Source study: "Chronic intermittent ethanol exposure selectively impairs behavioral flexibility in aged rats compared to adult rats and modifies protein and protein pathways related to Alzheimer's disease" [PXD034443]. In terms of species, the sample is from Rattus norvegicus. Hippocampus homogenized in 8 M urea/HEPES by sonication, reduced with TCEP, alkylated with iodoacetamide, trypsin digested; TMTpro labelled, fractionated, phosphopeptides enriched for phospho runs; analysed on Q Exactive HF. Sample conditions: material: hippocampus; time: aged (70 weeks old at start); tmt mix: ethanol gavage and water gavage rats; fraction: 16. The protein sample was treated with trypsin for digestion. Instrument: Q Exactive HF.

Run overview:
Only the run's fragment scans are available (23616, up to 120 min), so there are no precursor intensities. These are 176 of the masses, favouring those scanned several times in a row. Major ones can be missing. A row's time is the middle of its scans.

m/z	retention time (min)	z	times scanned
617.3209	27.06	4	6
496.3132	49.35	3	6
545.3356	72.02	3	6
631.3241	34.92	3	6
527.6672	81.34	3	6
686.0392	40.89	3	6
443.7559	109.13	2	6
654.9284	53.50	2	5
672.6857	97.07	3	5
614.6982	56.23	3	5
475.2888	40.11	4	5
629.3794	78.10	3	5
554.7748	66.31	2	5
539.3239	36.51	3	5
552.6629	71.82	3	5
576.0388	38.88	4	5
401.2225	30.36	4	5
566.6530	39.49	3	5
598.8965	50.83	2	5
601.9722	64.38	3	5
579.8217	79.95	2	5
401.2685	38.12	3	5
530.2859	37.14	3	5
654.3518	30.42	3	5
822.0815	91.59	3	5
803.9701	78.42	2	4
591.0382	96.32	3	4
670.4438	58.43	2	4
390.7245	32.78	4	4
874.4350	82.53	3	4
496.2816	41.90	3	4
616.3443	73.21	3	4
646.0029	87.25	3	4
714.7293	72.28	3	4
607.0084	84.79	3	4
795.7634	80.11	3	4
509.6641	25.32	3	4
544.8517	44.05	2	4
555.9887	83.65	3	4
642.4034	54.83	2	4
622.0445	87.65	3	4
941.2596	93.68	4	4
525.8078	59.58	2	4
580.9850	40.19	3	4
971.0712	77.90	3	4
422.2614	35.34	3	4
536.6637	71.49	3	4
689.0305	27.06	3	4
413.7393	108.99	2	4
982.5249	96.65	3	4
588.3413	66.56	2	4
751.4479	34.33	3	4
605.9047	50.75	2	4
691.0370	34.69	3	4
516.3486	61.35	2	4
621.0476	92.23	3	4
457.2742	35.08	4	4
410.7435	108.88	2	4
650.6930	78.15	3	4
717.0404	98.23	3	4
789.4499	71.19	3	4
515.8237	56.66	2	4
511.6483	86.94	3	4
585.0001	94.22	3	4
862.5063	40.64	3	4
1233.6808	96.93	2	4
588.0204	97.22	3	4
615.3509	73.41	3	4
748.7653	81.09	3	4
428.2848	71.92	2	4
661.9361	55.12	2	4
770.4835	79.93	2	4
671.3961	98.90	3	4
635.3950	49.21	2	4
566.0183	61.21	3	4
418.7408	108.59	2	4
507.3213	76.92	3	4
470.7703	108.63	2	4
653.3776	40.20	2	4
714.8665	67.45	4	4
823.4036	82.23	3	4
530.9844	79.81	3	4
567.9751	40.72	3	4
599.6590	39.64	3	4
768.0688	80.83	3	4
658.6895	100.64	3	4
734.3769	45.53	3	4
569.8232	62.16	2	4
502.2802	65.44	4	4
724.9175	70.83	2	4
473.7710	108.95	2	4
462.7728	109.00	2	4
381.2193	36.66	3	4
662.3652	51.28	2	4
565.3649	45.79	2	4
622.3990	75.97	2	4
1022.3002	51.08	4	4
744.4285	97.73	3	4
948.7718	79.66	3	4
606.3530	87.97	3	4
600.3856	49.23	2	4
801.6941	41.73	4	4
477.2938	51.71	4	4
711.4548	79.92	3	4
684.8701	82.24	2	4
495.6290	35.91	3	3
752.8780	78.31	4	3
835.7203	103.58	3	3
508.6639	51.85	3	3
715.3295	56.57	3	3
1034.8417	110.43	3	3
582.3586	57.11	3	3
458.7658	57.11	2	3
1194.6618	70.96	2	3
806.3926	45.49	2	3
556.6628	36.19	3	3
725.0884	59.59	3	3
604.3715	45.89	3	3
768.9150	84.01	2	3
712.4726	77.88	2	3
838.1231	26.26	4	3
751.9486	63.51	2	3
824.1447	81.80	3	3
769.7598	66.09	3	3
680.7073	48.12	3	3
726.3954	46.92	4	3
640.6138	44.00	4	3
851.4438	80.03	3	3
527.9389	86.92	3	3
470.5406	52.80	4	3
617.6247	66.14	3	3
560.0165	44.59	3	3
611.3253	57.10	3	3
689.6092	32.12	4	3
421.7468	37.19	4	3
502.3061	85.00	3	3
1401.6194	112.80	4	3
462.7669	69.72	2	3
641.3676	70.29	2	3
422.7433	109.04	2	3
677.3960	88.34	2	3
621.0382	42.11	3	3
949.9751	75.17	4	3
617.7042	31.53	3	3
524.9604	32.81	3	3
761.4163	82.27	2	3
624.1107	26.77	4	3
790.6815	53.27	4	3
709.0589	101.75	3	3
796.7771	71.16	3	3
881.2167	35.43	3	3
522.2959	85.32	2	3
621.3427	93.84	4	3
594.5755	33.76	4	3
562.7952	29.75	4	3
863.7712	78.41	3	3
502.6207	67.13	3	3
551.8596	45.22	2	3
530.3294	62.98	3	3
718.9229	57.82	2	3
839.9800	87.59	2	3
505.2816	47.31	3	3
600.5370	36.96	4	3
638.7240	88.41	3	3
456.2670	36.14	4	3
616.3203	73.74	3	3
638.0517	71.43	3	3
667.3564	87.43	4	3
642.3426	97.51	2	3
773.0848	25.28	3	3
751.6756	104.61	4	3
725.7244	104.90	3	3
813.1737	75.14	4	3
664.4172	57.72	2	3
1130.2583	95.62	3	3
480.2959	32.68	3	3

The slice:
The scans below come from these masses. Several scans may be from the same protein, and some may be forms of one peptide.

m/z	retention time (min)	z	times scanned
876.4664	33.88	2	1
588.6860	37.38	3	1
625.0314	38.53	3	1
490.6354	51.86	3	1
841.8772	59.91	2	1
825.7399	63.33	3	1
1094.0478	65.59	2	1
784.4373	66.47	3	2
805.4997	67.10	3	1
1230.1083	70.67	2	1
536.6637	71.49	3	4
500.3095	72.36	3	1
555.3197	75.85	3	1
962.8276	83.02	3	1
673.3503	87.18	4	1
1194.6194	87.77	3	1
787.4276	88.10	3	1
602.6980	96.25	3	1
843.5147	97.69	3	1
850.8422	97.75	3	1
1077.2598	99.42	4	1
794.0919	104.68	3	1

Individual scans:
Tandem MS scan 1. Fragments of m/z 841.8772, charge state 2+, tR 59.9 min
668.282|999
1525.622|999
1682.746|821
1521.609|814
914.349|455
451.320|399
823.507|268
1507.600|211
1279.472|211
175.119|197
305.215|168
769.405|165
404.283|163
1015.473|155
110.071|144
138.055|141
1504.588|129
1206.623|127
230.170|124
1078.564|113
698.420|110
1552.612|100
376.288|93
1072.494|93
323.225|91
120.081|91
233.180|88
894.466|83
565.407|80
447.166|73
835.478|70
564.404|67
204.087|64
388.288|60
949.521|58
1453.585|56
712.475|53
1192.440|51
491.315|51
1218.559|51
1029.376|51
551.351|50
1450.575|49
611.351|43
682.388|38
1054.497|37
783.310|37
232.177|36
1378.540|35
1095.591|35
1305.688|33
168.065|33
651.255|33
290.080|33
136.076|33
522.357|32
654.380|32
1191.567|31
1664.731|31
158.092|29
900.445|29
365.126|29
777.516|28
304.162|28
Annotated peaks: Imm-F (120.08), Imm-Y (136.08), y1-NH3 (158.09), y1 (175.12), y2 (304.16), intact tag (305.22), int(GFC[Carbamidomethyl]) (365.13), a1 (376.29), b1 (404.28), y3-NH3 (447.17), b2 (491.32), y5-NH3 (651.26), b3 (654.38), y5 (668.28), b4 (769.41), y6 (783.31), b5 (900.45), y7 (914.35), b6 (1015.47), y8 (1029.38), b7 (1072.49), y9 (1192.44), y10 (1279.47), prec (1682.75)
Proposed peptide: [TMTpro]-VSYDMDGFC[Carbamidomethyl]ER [almost certain]

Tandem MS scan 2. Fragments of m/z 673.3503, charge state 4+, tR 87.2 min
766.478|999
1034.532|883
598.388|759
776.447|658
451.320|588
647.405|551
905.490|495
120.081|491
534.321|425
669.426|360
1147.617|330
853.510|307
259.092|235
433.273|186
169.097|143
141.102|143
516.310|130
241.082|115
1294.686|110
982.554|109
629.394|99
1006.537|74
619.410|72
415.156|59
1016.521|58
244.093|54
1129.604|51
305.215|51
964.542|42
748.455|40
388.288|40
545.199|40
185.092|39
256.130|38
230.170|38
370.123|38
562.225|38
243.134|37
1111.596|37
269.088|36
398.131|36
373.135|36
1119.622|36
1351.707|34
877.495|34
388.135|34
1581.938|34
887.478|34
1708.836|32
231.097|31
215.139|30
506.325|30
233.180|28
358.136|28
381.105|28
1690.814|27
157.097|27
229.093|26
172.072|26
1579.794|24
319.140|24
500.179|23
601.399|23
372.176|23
Annotated peaks: Imm-F (120.08), int(PA-CO) (141.10), int(SP-CO) (157.10), int(PA) (169.10), int(GN) (172.07), int(SP) (185.09), int(TL) (215.14), int(NN) (229.09), int(EE-CO) (231.10), int(EE-H2O) (241.08), int(LE) (243.13), int(NE) (244.09), int(SPA) (256.13), int(EE) (259.09), intact tag (305.22), int(FGN) (319.14), int(NNE) (358.14), int(EEE-H2O) (370.12), int(LEE) (372.18), int(NEE) (373.14), int(EEE) (388.14), int(GNNE) (415.16), b1 (433.27), y1 (451.32), a2 (506.33), b2-H2O (516.31), b2 (534.32), y2 (598.39), a3 (619.41), b3-H2O (629.39), b3 (647.41), y3 (669.43), a4 (748.46), y4 (766.48), b4 (776.45), y5 (853.51), a5 (877.50), b5-H2O (887.48), b5 (905.49), y6-H2O (964.54), y6 (982.55), a6 (1006.54), b6-H2O (1016.52), b6 (1034.53), y7 (1111.60), a7 (1119.62), b7-H2O (1129.60), b7 (1147.62), b8 (1294.69), b9 (1351.71), b11 (1579.79), b12-H2O (1690.81), b12 (1708.84)
Proposed peptide: [TMTpro]-QTLEEELFGNNEESPAFK[TMTpro] [almost certain]

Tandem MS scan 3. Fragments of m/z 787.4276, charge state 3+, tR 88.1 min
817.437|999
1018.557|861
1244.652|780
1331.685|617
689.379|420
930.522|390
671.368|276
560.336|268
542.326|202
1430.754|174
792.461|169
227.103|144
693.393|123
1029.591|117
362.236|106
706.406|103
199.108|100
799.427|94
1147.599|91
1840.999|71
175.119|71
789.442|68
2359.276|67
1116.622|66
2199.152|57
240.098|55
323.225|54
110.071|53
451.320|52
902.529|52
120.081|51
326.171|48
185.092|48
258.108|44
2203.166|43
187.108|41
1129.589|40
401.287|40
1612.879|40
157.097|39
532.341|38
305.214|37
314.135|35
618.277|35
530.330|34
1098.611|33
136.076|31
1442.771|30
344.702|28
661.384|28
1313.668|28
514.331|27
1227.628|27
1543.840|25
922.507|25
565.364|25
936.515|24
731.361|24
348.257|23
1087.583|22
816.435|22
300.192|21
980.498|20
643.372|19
Annotated peaks: Imm-Y (136.08), int(SP-CO) (157.10), y1 (175.12), int(SP) (185.09), int(VS) (187.11), int(PT) (199.11), int(PE) (227.10), int(EQ-H2O) (240.10), int(EQ) (258.11), int(LVS) (300.19), intact tag (305.21), int(SPE) (314.14), int(PEV) (326.17), b1 (362.24), y3 (401.29), y4 (530.33), a3 (532.34), b3-H2O (542.33), b3 (560.34), int(PEVYE) (618.28), a4 (661.38), b4-H2O (671.37), b4 (689.38), y5 (693.39), int(PEVYEI) (731.36), a5 (789.44), y6 (792.46), b5-H2O (799.43), b5 (817.44), a6 (902.53), b6 (930.52), y8 (1018.56), b7 (1029.59), b8-H2O (1098.61), b8 (1116.62), y9-H2O (1129.59), y9 (1147.60), y10-NH3 (1227.63), y10 (1244.65), y11-H2O (1313.67), y11 (1331.69), y12 (1430.75), y13 (1543.84)
Proposed peptide: [TMTpro]-GPTEQLVSPEPEVYEILR [almost certain]

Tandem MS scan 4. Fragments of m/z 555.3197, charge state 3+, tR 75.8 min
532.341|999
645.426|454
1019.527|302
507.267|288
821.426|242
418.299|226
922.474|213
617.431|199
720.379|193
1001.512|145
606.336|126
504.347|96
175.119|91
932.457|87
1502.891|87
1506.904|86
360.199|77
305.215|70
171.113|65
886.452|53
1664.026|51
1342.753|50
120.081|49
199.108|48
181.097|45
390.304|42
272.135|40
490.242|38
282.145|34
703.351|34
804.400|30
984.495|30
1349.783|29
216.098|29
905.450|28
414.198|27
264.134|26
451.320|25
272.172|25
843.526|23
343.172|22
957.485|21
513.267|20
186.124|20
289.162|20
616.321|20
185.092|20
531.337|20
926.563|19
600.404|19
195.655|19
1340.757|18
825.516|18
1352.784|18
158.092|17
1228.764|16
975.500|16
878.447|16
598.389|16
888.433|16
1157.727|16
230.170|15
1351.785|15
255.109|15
Annotated peaks: Imm-F (120.08), y1-NH3 (158.09), int(PT-CO) (171.11), y1 (175.12), int(PT-H2O) (181.10), int(PT) (199.11), int(TN) (216.10), y2-NH3 (272.14), y2 (289.16), intact tag (305.22), y3-NH3 (343.17), y3 (360.20), a1 (390.30), int(PTTN) (414.20), b1 (418.30), y4-NH3 (490.24), a2 (504.35), y4 (507.27), int(PTTNV) (513.27), b2 (532.34), y5 (606.34), a3 (617.43), b3 (645.43), y6-NH3 (703.35), y6 (720.38), y7-NH3 (804.40), y7 (821.43), b5-H2O (825.52), b5 (843.53), y8-NH3 (905.45), y8 (922.47), b6-H2O (926.56), y9-H2O (1001.51), y9 (1019.53)
Proposed peptide: [TMTpro]-LNIPTTNVFANR [almost certain]

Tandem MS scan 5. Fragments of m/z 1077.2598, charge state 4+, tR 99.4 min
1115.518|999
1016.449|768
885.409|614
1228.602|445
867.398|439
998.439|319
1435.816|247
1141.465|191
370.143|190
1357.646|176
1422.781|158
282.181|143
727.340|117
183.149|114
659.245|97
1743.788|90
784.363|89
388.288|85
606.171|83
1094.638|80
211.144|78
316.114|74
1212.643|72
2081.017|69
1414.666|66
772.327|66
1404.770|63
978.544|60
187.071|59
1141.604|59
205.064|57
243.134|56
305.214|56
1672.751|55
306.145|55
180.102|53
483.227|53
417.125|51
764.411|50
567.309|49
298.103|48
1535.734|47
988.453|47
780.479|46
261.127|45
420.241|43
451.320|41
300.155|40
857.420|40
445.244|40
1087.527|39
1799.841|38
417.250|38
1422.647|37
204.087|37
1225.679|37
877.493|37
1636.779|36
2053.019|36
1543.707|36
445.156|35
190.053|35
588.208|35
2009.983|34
Annotated peaks: int(PI-CO) (183.15), int(EG) (187.07), int(M[Oxidation]G) (205.06), int(PI) (211.14), int(IE) (243.13), int(IM[Oxidation]) (261.13), int(API) (282.18), int(EGE-H2O) (298.10), int(IEG) (300.16), intact tag (305.21), y3-CH4SO (306.15), int(EGE) (316.11), y3 (370.14), b1 (420.24), int(EGEE) (445.16), int(TMVI) (445.24), y4 (483.23), b2 (567.31), int(PDGSC[Carbamidomethyl]A) (588.21), b3 (727.34), int(DDTK[TMTpro]) (764.41), b4 (784.36), a5 (857.42), b5-H2O (867.40), b5 (885.41), a6 (988.45), b6-H2O (998.44), b6 (1016.45), a7 (1087.53), b7 (1115.52), y11 (1141.47), b8 (1228.60), b9 (1357.65), b10 (1414.67), b11 (1543.71), y28-H2O^2 (1636.78), b12 (1672.75), b13 (1743.79)
Proposed peptide: [TMTpro]-DFC[Carbamidomethyl]GTMVIEGEEAPIAYTLDDTK[TMTpro]PDGSC[Carbamidomethyl]AAIM[Oxidation]GF [highly likely]

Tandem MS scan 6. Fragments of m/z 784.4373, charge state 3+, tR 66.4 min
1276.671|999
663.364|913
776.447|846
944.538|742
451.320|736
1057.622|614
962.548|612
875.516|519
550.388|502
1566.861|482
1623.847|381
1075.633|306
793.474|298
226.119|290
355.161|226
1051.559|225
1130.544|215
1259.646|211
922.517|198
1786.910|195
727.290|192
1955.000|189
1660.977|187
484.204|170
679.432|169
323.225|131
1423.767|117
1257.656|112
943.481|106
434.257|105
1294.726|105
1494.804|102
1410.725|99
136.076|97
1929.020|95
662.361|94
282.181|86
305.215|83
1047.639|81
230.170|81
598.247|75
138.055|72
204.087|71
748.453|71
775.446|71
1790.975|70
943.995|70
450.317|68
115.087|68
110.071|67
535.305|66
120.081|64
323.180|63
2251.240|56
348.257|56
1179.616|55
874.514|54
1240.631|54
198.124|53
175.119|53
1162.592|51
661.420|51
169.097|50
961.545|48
Annotated peaks: int(PQ-CO) (198.12), int(PQ) (226.12), intact tag (305.22), int(PQE) (355.16), b1 (434.26), y1 (451.32), int(PQEE) (484.20), b2 (535.31), y2 (550.39), int(PQEEN) (598.25), y3-H2O (661.42), b3 (663.36), y3 (679.43), int(PQEENE) (727.29), a4 (748.45), b4 (776.45), y4 (793.47), b5 (875.52), y5 (922.52), b6-H2O (944.54), b6 (962.55), a7 (1047.64), y6 (1051.56), b7-H2O (1057.62), b7 (1075.63), y7-NH3 (1162.59), y7 (1179.62), y8-NH3 (1259.65), y8 (1276.67)
Proposed peptide: [TMTpro]-ETQIVSLPQEENEVK[TMTpro] [almost certain]

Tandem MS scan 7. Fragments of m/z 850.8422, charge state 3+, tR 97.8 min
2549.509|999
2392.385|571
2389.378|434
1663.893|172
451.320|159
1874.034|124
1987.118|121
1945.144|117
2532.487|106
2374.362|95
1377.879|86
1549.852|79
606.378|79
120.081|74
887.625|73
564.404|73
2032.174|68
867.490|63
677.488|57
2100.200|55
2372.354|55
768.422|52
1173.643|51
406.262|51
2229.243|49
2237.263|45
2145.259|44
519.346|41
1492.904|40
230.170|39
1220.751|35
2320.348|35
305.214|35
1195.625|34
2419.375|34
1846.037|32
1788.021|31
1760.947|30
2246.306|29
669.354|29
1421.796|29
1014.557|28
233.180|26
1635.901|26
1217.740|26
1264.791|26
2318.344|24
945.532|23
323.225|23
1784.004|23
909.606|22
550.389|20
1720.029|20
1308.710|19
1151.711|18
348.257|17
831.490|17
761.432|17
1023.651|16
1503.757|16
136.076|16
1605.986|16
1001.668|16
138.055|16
Annotated peaks: intact tag (305.21), b1 (406.26), y1 (451.32), b2 (519.35), y2 (564.40), b3 (606.38), y3 (677.49), b5 (831.49), y5 (887.63), b6 (945.53), y6 (1001.67), b8 (1195.63), b9 (1308.71), b10 (1421.80), y10 (1492.90), b11 (1549.85), y11 (1605.99), a12 (1635.90), b12 (1663.89), y12 (1720.03), b13 (1760.95), a14 (1846.04), b14 (1874.03), y14 (1945.14), b15 (1987.12), y15 (2032.17), b16 (2100.20), y16 (2145.26)
Proposed peptide: [TMTpro]-TISPQNIDILQNPLLIK[TMTpro] and a sodium ion in place of a proton (+21.982 Da), position not fixed by the fragments [highly likely]

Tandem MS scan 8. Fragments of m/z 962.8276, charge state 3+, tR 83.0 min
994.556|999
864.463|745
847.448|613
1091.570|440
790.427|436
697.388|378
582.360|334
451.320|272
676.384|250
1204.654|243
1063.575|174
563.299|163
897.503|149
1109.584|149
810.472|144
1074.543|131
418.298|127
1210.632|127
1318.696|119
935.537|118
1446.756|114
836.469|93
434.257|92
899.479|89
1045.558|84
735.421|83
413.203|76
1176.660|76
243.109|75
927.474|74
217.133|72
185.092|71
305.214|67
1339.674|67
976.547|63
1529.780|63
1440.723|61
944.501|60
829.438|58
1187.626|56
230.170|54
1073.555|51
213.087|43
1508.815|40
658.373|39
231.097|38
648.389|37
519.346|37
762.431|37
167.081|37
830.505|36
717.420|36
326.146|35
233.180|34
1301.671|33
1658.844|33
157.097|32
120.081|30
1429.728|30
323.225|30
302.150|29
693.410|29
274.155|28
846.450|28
Annotated peaks: Imm-F (120.08), int(PS-CO) (157.10), int(PS-H2O) (167.08), int(PS) (185.09), int(DP) (213.09), int(TE) (231.10), int(NQ) (243.11), int(GPF) (302.15), intact tag (305.21), int(DPSL) (413.20), b1 (434.26), y1 (451.32), b2 (563.30), y2 (582.36), a3 (648.39), b3-H2O (658.37), b3 (676.38), y3 (697.39), a4 (762.43), b4 (790.43), y4 (810.47), b5-H2O (829.44), b5 (847.45), y5 (897.50), b6-NH3 (927.47), b6 (944.50), y6-H2O (976.55), y6 (994.56), a7 (1063.58), b7-H2O (1073.56), b7-NH3 (1074.54), b7 (1091.57), y7 (1109.58), a8 (1176.66), b8-NH3 (1187.63), b8 (1204.65), y8 (1210.63), b9-NH3 (1301.67), b9 (1318.70), y9 (1339.67), b10-NH3 (1429.73), y10 (1440.72), b10 (1446.76), b11-H2O (1529.78), b12-H2O (1658.84)
Proposed peptide: [TMTpro]-EELNGPFLNQTETDPSLDMK[TMTpro] [almost certain]

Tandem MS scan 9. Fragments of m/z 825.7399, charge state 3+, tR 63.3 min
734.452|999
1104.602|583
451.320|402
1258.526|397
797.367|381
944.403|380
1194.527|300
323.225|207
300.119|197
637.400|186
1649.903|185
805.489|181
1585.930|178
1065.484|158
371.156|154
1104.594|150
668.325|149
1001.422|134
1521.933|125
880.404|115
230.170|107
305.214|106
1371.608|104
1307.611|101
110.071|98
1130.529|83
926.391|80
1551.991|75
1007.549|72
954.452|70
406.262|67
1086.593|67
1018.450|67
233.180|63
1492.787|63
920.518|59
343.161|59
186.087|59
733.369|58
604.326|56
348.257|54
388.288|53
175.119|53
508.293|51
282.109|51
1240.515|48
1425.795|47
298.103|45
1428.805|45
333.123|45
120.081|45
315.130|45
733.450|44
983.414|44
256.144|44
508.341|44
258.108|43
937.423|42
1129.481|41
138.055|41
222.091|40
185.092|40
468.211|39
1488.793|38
Annotated peaks: int(PS) (185.09), int(GQ) (186.09), int(QE) (258.11), int(PSD-H2O) (282.11), int(PSD) (300.12), intact tag (305.21), int(GQE) (315.13), int(M[Oxidation]GQ) (333.12), int(PSDA) (371.16), b1 (406.26), y1 (451.32), int(PSDAP) (468.21), b3-CH4SO (604.33), y2 (637.40), b3 (668.33), b4-CH4SO (733.37), y3 (734.45), b4 (797.37), y4 (805.49), b5-CH4SO (880.40), y5 (920.52), b5-H2O (926.39), b6-CH4SO (937.42), b5 (944.40), b6-H2O (983.41), b6 (1001.42), y6 (1007.55), b7-CH4SO (1065.48), y7-H2O (1086.59), y7 (1104.60), b7 (1129.48), b8-CH4SO (1194.53), b8-H2O (1240.52), b8 (1258.53), b9-CH4SO (1307.61), b9 (1371.61)
Proposed peptide: [TMTpro]-TM[Oxidation]DEM[Oxidation]GQEIPSDAPWK[TMTpro] [almost certain]

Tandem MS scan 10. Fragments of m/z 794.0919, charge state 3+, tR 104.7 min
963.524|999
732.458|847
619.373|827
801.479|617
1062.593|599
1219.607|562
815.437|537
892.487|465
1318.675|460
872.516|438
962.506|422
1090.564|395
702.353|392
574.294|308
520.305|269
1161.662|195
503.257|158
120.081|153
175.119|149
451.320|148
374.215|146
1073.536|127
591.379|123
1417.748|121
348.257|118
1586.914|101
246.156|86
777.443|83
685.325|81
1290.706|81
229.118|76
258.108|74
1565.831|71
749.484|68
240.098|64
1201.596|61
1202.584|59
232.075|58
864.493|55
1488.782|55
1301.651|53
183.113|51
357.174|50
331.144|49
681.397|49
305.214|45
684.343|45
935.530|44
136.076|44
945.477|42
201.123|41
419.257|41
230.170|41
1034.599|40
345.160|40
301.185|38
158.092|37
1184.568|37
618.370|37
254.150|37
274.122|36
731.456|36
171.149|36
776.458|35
Annotated peaks: Imm-F (120.08), y1-NH3 (158.09), y1 (175.12), int(TV-H2O) (183.11), int(TV) (201.12), int(VE) (229.12), int(C[Carbamidomethyl]A) (232.08), int(EQ-H2O) (240.10), y2 (246.16), int(EQ) (258.11), int(LC[Carbamidomethyl]) (274.12), intact tag (305.21), int(C[Carbamidomethyl]AV) (331.14), int(LC[Carbamidomethyl]A) (345.16), int(VEQ) (357.17), y3 (374.22), b1 (419.26), y4 (503.26), b2 (520.31), y5 (574.29), a3 (591.38), b3 (619.37), y6-H2O (684.34), y6-NH3 (685.33), y6 (702.35), b4 (732.46), y7 (815.44), a5 (864.49), b5 (892.49), a6 (935.53), y8-NH3 (945.48), y8 (962.51), b6 (963.52), a7 (1034.60), b7 (1062.59), y9-NH3 (1073.54), y9 (1090.56), b8 (1161.66), y10-H2O (1201.60), y10-NH3 (1202.58), y10 (1219.61), b9 (1290.71), y11-NH3 (1301.65), y11 (1318.68), y12 (1417.75), y13 (1488.78), b11 (1565.83)
Proposed peptide: [TMTpro]-NTVLC[Carbamidomethyl]AVVEQFLQAEQAR [almost certain]

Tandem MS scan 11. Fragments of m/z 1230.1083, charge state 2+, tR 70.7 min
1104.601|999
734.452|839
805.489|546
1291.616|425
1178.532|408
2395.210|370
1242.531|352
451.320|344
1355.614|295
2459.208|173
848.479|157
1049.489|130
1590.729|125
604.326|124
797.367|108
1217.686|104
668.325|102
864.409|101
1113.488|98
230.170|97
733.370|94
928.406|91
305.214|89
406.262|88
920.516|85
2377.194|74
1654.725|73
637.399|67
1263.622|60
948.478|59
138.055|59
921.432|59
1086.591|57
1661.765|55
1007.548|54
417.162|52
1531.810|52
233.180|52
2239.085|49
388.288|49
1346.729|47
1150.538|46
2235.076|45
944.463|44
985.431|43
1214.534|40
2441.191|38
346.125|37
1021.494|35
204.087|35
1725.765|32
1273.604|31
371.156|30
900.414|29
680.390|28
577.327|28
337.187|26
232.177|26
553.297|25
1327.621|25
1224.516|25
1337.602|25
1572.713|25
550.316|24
Relative to scan 9, the neutral mass is about 16.00 Da lighter. Shared peaks include scan 9's b4, y1, y2, y3, y4, y5, y6 and y7. Shifted by that mass: scan 9's b5 to 928.41, b6 to 985.43, b7 to 1113.49, b8 to 1242.53, b9 to 1355.61.
Annotated peaks: intact tag (305.21), int(PSDA) (371.16), b1 (406.26), y1 (451.32), b2 (553.30), b3-CH4SO (604.33), y2 (637.40), b3 (668.33), b4-CH4SO (733.37), y3 (734.45), b4 (797.37), y4 (805.49), b5-CH4SO (864.41), a5 (900.41), y5 (920.52), b6-CH4SO (921.43), b5 (928.41), b6 (985.43), y6 (1007.55), b7-CH4SO (1049.49), y7-H2O (1086.59), y7 (1104.60), b7 (1113.49), b8-CH4SO (1178.53), a8 (1214.53), y8 (1217.69), b8-H2O (1224.52), b8 (1242.53), b9-CH4SO (1291.62), a9 (1327.62), b9-H2O (1337.60), y9 (1346.73), b9 (1355.61), y11 (1531.81), b12-CH4SO (1590.73), b12 (1654.73), b13-CH4SO (1661.77), b13 (1725.77), prec (2459.21)
Proposed peptide: [TMTpro]-TM[Oxidation]DEMGQEIPSDAPWK[TMTpro] [almost certain]

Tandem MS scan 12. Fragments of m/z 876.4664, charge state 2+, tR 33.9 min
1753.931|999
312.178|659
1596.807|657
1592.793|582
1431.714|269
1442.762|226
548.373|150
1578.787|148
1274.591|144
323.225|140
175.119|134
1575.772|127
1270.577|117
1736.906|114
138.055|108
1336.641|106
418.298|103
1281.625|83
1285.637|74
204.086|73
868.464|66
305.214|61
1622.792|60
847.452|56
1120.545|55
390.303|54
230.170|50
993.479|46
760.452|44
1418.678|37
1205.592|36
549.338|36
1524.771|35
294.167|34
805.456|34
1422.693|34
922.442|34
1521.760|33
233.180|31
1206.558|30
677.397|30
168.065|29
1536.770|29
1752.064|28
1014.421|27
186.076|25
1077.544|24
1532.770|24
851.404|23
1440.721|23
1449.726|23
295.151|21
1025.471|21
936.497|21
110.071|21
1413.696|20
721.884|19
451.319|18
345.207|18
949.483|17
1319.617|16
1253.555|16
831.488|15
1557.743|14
Annotated peaks: intact tag (305.21), y1 (451.32), y2 (548.37), y4 (760.45), y5 (831.49)
Proposed peptide: [TMTpro]-GQC[Carbamidomethyl]AEAAPDPK[TMTpro] [highly likely]

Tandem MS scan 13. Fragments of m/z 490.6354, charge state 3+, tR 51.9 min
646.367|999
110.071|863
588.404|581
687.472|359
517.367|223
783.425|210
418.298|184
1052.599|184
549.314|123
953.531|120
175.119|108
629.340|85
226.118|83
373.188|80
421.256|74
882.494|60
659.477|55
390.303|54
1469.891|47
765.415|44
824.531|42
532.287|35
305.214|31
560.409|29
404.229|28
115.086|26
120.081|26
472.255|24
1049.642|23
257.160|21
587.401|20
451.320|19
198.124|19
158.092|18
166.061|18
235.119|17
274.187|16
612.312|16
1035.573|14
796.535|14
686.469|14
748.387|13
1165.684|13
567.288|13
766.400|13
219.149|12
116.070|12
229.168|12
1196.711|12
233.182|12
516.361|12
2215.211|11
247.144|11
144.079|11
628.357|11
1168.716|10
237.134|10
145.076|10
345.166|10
Annotated peaks: Imm-H (110.07), Imm-F (120.08), y1-NH3 (158.09), y1 (175.12), int(PQ-CO) (198.12), int(FV-CO) (219.15), int(PQ) (226.12), int(HP) (235.12), int(VH) (237.13), int(FV) (247.14), y2-NH3 (257.16), y2 (274.19), intact tag (305.21), int(PQF) (373.19), a1 (390.30), y3-NH3 (404.23), b1 (418.30), y3 (421.26), int(PQFV) (472.26), b2 (517.37), y4-NH3 (532.29), y4 (549.31), a3 (560.41), b3 (588.40), y5-NH3 (629.34), y5 (646.37), a4 (659.48), b4 (687.47), y6-NH3 (766.40), y6 (783.43), a5 (796.54), b5 (824.53), y7 (882.49), y8 (953.53), y9-NH3 (1035.57), b7 (1049.64), y9 (1052.60), a8 (1168.72), b8 (1196.71), prec (1469.89)
Proposed peptide: [TMTpro]-IVAVHPQFVR [almost certain]

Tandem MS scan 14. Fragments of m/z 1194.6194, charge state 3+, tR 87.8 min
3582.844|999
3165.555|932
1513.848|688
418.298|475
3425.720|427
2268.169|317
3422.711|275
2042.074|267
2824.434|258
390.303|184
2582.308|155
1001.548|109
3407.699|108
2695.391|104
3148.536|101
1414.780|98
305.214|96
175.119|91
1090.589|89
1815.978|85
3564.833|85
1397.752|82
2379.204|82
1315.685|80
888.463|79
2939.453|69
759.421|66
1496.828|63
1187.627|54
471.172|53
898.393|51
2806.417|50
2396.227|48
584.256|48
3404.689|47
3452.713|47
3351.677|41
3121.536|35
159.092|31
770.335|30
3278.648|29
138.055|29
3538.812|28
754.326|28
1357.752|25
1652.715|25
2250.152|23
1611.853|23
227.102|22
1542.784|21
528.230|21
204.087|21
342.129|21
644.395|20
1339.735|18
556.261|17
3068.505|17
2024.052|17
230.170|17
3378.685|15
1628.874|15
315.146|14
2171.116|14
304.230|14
Annotated peaks: Imm-W (159.09), y1 (175.12), int(PE) (227.10), intact tag (305.21), int(WQ) (315.15), int(PED) (342.13), a1 (390.30), b1 (418.30), int(PEDE) (471.17), int(PESVD) (528.23), int(PEDEI) (584.26), b3 (644.40), b4 (759.42), int(PEDEIW) (770.34), b5 (888.46), b6 (1001.55), y9 (1090.59), b7 (1187.63), b8 (1315.69), y12-NH3 (1397.75), y12 (1414.78), y13-NH3 (1496.83), y13 (1513.85), y14-NH3 (1611.85), y14 (1628.87), y18-NH3 (2024.05), y20-NH3 (2250.15), y24-NH3 (2806.42)
Proposed peptide: [TMTpro]-IPEDEIWQPEPESVDVPARPITNTFLER [almost certain]

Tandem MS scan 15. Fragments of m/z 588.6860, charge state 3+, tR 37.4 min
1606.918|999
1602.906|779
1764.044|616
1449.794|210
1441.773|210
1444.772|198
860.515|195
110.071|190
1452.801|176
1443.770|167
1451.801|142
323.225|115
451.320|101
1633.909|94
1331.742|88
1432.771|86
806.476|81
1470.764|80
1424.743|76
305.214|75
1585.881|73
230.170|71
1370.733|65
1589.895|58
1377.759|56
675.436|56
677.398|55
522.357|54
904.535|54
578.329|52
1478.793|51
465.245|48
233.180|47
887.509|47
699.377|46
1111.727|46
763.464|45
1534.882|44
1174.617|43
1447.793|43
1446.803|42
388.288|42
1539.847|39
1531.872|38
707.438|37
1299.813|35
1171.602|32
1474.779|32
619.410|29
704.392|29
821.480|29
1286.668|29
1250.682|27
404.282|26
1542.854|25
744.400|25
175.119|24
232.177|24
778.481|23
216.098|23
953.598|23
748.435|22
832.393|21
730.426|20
Annotated peaks: intact tag (305.21), y1 (451.32), b1 (465.25), b2 (578.33), b3 (677.40), b4-H2O (730.43), b4 (748.44), y4 (763.46), y5 (860.52), b5-NH3 (887.51), b5 (904.54), y9 (1299.81), prec (1764.04)
Proposed peptide: [TMTpro]-C[Carbamidomethyl]LVARPPSQK[TMTpro] [highly likely]

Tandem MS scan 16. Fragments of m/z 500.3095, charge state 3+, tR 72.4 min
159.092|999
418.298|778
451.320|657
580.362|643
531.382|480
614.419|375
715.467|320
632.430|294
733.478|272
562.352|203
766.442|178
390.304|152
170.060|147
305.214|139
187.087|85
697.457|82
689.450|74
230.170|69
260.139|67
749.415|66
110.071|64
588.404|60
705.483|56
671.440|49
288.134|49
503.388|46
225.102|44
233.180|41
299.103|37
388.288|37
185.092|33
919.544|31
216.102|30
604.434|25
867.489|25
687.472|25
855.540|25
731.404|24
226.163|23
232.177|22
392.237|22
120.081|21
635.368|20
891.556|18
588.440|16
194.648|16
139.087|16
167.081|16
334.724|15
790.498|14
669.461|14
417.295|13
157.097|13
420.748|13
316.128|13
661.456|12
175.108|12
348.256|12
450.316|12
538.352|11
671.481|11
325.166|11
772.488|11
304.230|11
Annotated peaks: Imm-W (159.09), y1^2 (226.16), int(TW-CO) (260.14), int(TW) (288.13), intact tag (305.21), int(WE) (316.13), a1 (390.30), b1 (418.30), y1 (451.32), a2 (503.39), b2 (531.38), y2-H2O (562.35), y2 (580.36), a3 (604.43), b3-H2O (614.42), b3 (632.43), a4 (705.48), b4-H2O (715.47), b4 (733.48), y3-NH3 (749.42), y3 (766.44), y4 (867.49)
Proposed peptide: [TMTpro]-LITTWEK[TMTpro] [almost certain]

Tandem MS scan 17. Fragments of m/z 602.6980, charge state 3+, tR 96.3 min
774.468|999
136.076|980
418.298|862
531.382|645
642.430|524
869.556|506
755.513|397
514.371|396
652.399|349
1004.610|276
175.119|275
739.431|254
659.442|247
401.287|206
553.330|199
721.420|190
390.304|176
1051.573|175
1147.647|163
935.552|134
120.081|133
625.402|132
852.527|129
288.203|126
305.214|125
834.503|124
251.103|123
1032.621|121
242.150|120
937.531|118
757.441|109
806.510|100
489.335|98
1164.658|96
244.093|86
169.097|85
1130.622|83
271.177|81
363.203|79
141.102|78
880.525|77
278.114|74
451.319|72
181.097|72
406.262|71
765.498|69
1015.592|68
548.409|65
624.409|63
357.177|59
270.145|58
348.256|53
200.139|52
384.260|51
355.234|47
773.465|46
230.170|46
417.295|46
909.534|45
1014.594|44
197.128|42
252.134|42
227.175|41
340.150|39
Annotated peaks: Imm-Y (136.08), y1 (175.12), int(IL) (227.18), int(LQ) (242.15), int(QD) (244.09), y2-NH3 (271.18), int(YN) (278.11), y2 (288.20), intact tag (305.21), int(LQI) (355.23), int(LQD) (357.18), y3-NH3 (384.26), a1 (390.30), y3 (401.29), b1 (418.30), y4 (514.37), b2 (531.38), y5-NH3 (625.40), y5 (642.43), b3 (659.44), y6 (755.51), b4-NH3 (757.44), b4 (774.47), y7-NH3 (852.53), y7 (869.56), a5 (909.53), b5 (937.53), y8-NH3 (1015.59), y8 (1032.62), b6 (1051.57), y9-NH3 (1130.62), y9 (1147.65), b7 (1164.66)
Proposed peptide: [TMTpro]-ILQDYNLQILLR [almost certain]

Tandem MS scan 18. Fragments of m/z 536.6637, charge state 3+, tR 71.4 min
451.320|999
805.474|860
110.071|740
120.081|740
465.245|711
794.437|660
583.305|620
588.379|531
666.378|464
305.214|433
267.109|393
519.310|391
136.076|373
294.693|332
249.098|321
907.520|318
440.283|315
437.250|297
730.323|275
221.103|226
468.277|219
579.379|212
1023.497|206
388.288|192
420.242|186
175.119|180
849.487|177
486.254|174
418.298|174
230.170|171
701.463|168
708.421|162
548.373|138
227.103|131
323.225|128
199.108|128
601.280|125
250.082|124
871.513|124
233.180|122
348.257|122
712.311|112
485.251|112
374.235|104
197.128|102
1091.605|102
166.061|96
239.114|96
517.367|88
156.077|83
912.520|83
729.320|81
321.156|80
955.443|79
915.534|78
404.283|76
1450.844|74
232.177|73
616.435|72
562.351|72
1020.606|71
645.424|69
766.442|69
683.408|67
Annotated peaks: Imm-H (110.07), Imm-F (120.08), y2^2 (294.69), intact tag (305.21), b1 (420.24), y1 (451.32), b2 (519.31), y2 (588.38), b3 (666.38), y3 (701.46), a4 (766.44), b4 (794.44), b5 (907.52), b6 (1020.61)
Proposed peptide: [TMTpro]-DVFQLIHK[TMTpro] [almost certain]

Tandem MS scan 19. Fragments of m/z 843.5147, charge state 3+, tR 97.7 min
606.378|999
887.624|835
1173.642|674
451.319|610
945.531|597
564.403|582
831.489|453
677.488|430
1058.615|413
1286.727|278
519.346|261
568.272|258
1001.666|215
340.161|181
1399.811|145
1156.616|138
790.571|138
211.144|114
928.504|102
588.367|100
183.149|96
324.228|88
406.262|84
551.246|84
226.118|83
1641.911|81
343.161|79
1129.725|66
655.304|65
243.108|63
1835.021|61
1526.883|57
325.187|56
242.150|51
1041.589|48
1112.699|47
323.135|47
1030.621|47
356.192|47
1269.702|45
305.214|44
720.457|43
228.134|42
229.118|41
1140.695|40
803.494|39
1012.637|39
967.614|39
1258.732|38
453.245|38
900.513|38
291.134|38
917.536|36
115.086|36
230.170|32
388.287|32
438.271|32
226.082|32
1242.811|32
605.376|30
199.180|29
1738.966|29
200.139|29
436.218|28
Against scan 7, the neutral mass is about 21.98 Da lighter. Recurring here: that scan's b3, b5, b6, y1, y2, y3, y5 and y6. Shifted by that mass: scan 7's b8 to 1173.64, b9 to 1286.73, b10 to 1399.81, b12 to 1641.91, b13 to 1738.97.
Annotated peaks: int(PL-CO) (183.15), int(NI-CO) (200.14), int(PL) (211.14), int(PQ) (226.12), int(NI) (228.13), int(ID) (229.12), int(LQ) (242.15), int(QN) (243.11), intact tag (305.21), int(PLL) (324.23), int(NPL) (325.19), int(PQN) (340.16), int(NID) (343.16), int(QNI) (356.19), b1 (406.26), int(NPLL) (438.27), y1 (451.32), int(PQNI) (453.25), b2 (519.35), y2 (564.40), int(PQNID) (568.27), b3-H2O (588.37), b3 (606.38), y3 (677.49), y4 (790.57), a5 (803.49), b5 (831.49), y5 (887.62), a6 (917.54), b6-NH3 (928.50), b6 (945.53), y6 (1001.67), a7 (1030.62), b7-NH3 (1041.59), b7 (1058.62), y7-NH3 (1112.70), y7 (1129.73), b8-NH3 (1156.62), b8 (1173.64), y8 (1242.81), a9 (1258.73), b9-NH3 (1269.70), b9 (1286.73), b10 (1399.81), b12 (1641.91), b13 (1738.97), b14-NH3 (1835.02)
Proposed peptide: [TMTpro]-TISPQNIDILQNPLLIK[TMTpro] [almost certain]

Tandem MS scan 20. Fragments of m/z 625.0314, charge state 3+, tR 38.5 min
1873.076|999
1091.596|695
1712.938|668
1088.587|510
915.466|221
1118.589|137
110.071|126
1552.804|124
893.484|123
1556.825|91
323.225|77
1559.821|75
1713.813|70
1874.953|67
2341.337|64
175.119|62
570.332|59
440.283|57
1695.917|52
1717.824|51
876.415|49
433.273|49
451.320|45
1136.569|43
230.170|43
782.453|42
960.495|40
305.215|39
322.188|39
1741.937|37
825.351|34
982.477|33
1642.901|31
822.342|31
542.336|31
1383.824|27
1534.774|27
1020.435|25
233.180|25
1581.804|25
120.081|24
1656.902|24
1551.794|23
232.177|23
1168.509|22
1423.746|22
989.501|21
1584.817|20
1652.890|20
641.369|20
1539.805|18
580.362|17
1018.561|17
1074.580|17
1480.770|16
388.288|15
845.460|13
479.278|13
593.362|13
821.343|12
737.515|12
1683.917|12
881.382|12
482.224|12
Annotated peaks: Imm-F (120.08), y1 (175.12), intact tag (305.22), b1 (737.52), y9 (876.42), y10 (989.50), y11 (1136.57), b8 (1383.82), prec (1873.08)
Proposed peptide: [TMTpro]-K[TMTpro]FIGGSGQVSER [highly likely]

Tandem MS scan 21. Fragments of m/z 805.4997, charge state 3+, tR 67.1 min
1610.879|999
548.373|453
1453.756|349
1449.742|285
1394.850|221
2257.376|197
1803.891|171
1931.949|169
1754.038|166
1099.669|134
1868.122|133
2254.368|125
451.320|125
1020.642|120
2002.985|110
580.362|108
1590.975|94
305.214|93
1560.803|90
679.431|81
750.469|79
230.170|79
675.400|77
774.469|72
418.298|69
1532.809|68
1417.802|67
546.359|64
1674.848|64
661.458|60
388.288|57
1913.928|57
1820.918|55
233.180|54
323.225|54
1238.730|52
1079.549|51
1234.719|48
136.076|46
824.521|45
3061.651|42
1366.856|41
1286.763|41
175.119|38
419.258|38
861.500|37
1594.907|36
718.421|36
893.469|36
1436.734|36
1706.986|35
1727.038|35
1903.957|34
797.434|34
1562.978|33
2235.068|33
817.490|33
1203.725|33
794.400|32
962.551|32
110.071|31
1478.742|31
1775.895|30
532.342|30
Annotated peaks: Imm-Y (136.08), intact tag (305.21), b1 (418.30), y1 (451.32), b2 (546.36), y2 (548.37), y3 (661.46), b3 (675.40), b4 (774.47), y4 (824.52), b5 (861.50), b6 (962.55), y6 (1020.64), a7 (1366.86), b7 (1394.85), a9 (1562.98), b9 (1590.98), b10 (1754.04)
Proposed peptide: [TMTpro]-LQEVSTK[TMTpro]PVYIPK[TMTpro] [almost certain]

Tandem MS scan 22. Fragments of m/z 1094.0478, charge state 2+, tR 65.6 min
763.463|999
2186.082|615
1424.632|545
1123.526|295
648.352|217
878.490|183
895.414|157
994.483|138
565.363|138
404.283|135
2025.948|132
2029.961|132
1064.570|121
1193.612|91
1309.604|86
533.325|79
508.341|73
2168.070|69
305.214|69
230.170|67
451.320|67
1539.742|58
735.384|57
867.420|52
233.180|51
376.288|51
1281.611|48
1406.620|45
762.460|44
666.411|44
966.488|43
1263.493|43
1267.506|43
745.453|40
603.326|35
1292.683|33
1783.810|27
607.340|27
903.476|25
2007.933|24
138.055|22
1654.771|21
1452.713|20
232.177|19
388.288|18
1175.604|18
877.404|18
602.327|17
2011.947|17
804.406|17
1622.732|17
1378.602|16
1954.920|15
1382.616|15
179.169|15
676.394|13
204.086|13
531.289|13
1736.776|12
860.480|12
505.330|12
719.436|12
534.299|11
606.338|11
Annotated peaks: intact tag (305.21), a1 (376.29), b1 (404.28), y1 (451.32), a2 (505.33), y2 (508.34), b2 (533.33), y3 (565.36), b3 (648.35), y4 (666.41), b4 (735.38), y5-H2O (745.45), y5 (763.46), y6-H2O (860.48), a5 (867.42), b5-H2O (877.40), y6 (878.49), b5 (895.41), a6 (966.49), b6 (994.48), y7 (1064.57), b7 (1123.53), y8-H2O (1175.60), y8 (1193.61), a8 (1281.61), y9 (1292.68), b8 (1309.60), b9-H2O (1406.62), b9 (1424.63), y10 (1452.71), y11 (1539.74), b11 (1622.73), y12 (1654.77), b13 (1736.78), y13 (1783.81)
Proposed peptide: [TMTpro]-VEDSC[Carbamidomethyl]VEWDPTGGK[TMTpro] [almost certain]

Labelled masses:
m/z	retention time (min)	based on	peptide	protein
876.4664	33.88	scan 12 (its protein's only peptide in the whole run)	[TMTpro]-GQC[Carbamidomethyl]AEAAPDPK[TMTpro]	Itgb8 (rests on one peptide)
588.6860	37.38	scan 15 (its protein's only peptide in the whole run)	[TMTpro]-C[Carbamidomethyl]LVARPPSQK[TMTpro]	Apbb2 (rests on one peptide)
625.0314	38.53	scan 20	[TMTpro]-K[TMTpro]FIGGSGQVSER	Maob
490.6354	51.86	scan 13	[TMTpro]-IVAVHPQFVR	Vps41
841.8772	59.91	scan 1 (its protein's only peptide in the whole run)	[TMTpro]-VSYDMDGFC[Carbamidomethyl]ER	Myo1e (rests on one peptide)
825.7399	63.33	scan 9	[TMTpro]-TM[Oxidation]DEM[Oxidation]GQEIPSDAPWK[TMTpro]	Maob
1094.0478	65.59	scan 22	[TMTpro]-VEDSC[Carbamidomethyl]VEWDPTGGK[TMTpro]	Fsd1l
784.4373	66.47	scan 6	[TMTpro]-ETQIVSLPQEENEVK[TMTpro]	Acin1
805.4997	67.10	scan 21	[TMTpro]-LQEVSTK[TMTpro]PVYIPK[TMTpro]	Trim25
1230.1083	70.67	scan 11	[TMTpro]-TM[Oxidation]DEMGQEIPSDAPWK[TMTpro]	Maob
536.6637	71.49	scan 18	[TMTpro]-DVFQLIHK[TMTpro]	Vps41
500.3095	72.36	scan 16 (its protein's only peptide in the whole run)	[TMTpro]-LITTWEK[TMTpro]	Tmem19 (rests on one peptide)
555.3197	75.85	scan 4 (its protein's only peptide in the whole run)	[TMTpro]-LNIPTTNVFANR	Psph (rests on one peptide)
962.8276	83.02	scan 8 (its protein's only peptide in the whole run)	[TMTpro]-EELNGPFLNQTETDPSLDMK[TMTpro]	Srrm2 (rests on one peptide)
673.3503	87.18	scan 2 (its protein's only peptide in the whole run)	[TMTpro]-QTLEEELFGNNEESPAFK[TMTpro]	Rap1gap2 (rests on one peptide)
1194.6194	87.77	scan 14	[TMTpro]-IPEDEIWQPEPESVDVPARPITNTFLER	Maob
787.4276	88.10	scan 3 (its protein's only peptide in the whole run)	[TMTpro]-GPTEQLVSPEPEVYEILR	Ppm1b (rests on one peptide)
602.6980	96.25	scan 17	[TMTpro]-ILQDYNLQILLR	Vps41
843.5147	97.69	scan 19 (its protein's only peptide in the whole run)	[TMTpro]-TISPQNIDILQNPLLIK[TMTpro]	Naga (rests on one peptide)
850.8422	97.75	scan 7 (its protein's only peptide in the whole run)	[TMTpro]-TISPQNIDILQNPLLIK[TMTpro] and a sodium ion in place of a proton (+21.982 Da), position not fixed by the fragments	Naga (rests on one peptide)
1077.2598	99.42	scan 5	[TMTpro]-DFC[Carbamidomethyl]GTMVIEGEEAPIAYTLDDTK[TMTpro]PDGSC[Carbamidomethyl]AAIM[Oxidation]GF	Maob
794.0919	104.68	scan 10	[TMTpro]-NTVLC[Carbamidomethyl]AVVEQFLQAEQAR	Trim25

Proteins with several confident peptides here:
- Scans 5, 9, 11, 14 and 20: 4 peptides of Amine oxidase [flavin-containing] B (Maob, P19643). These scans cover residues 121-136, 209-220, 310-343 and 457-484 of its 520 residues.
- Scans 10 and 21: 2 peptides of E3 ubiquitin/ISG15 ligase TRIM25 (Trim25, Q6P7B3). These scans cover residues 66-83 and 313-325 of its 643 residues.
- Scans 13, 17 and 18: 3 peptides of Vacuolar protein sorting-associated protein 41 homolog (Vps41, A0A8I5ZWM9). These scans cover residues 145-154, 554-561 and 762-773 of its 870 residues.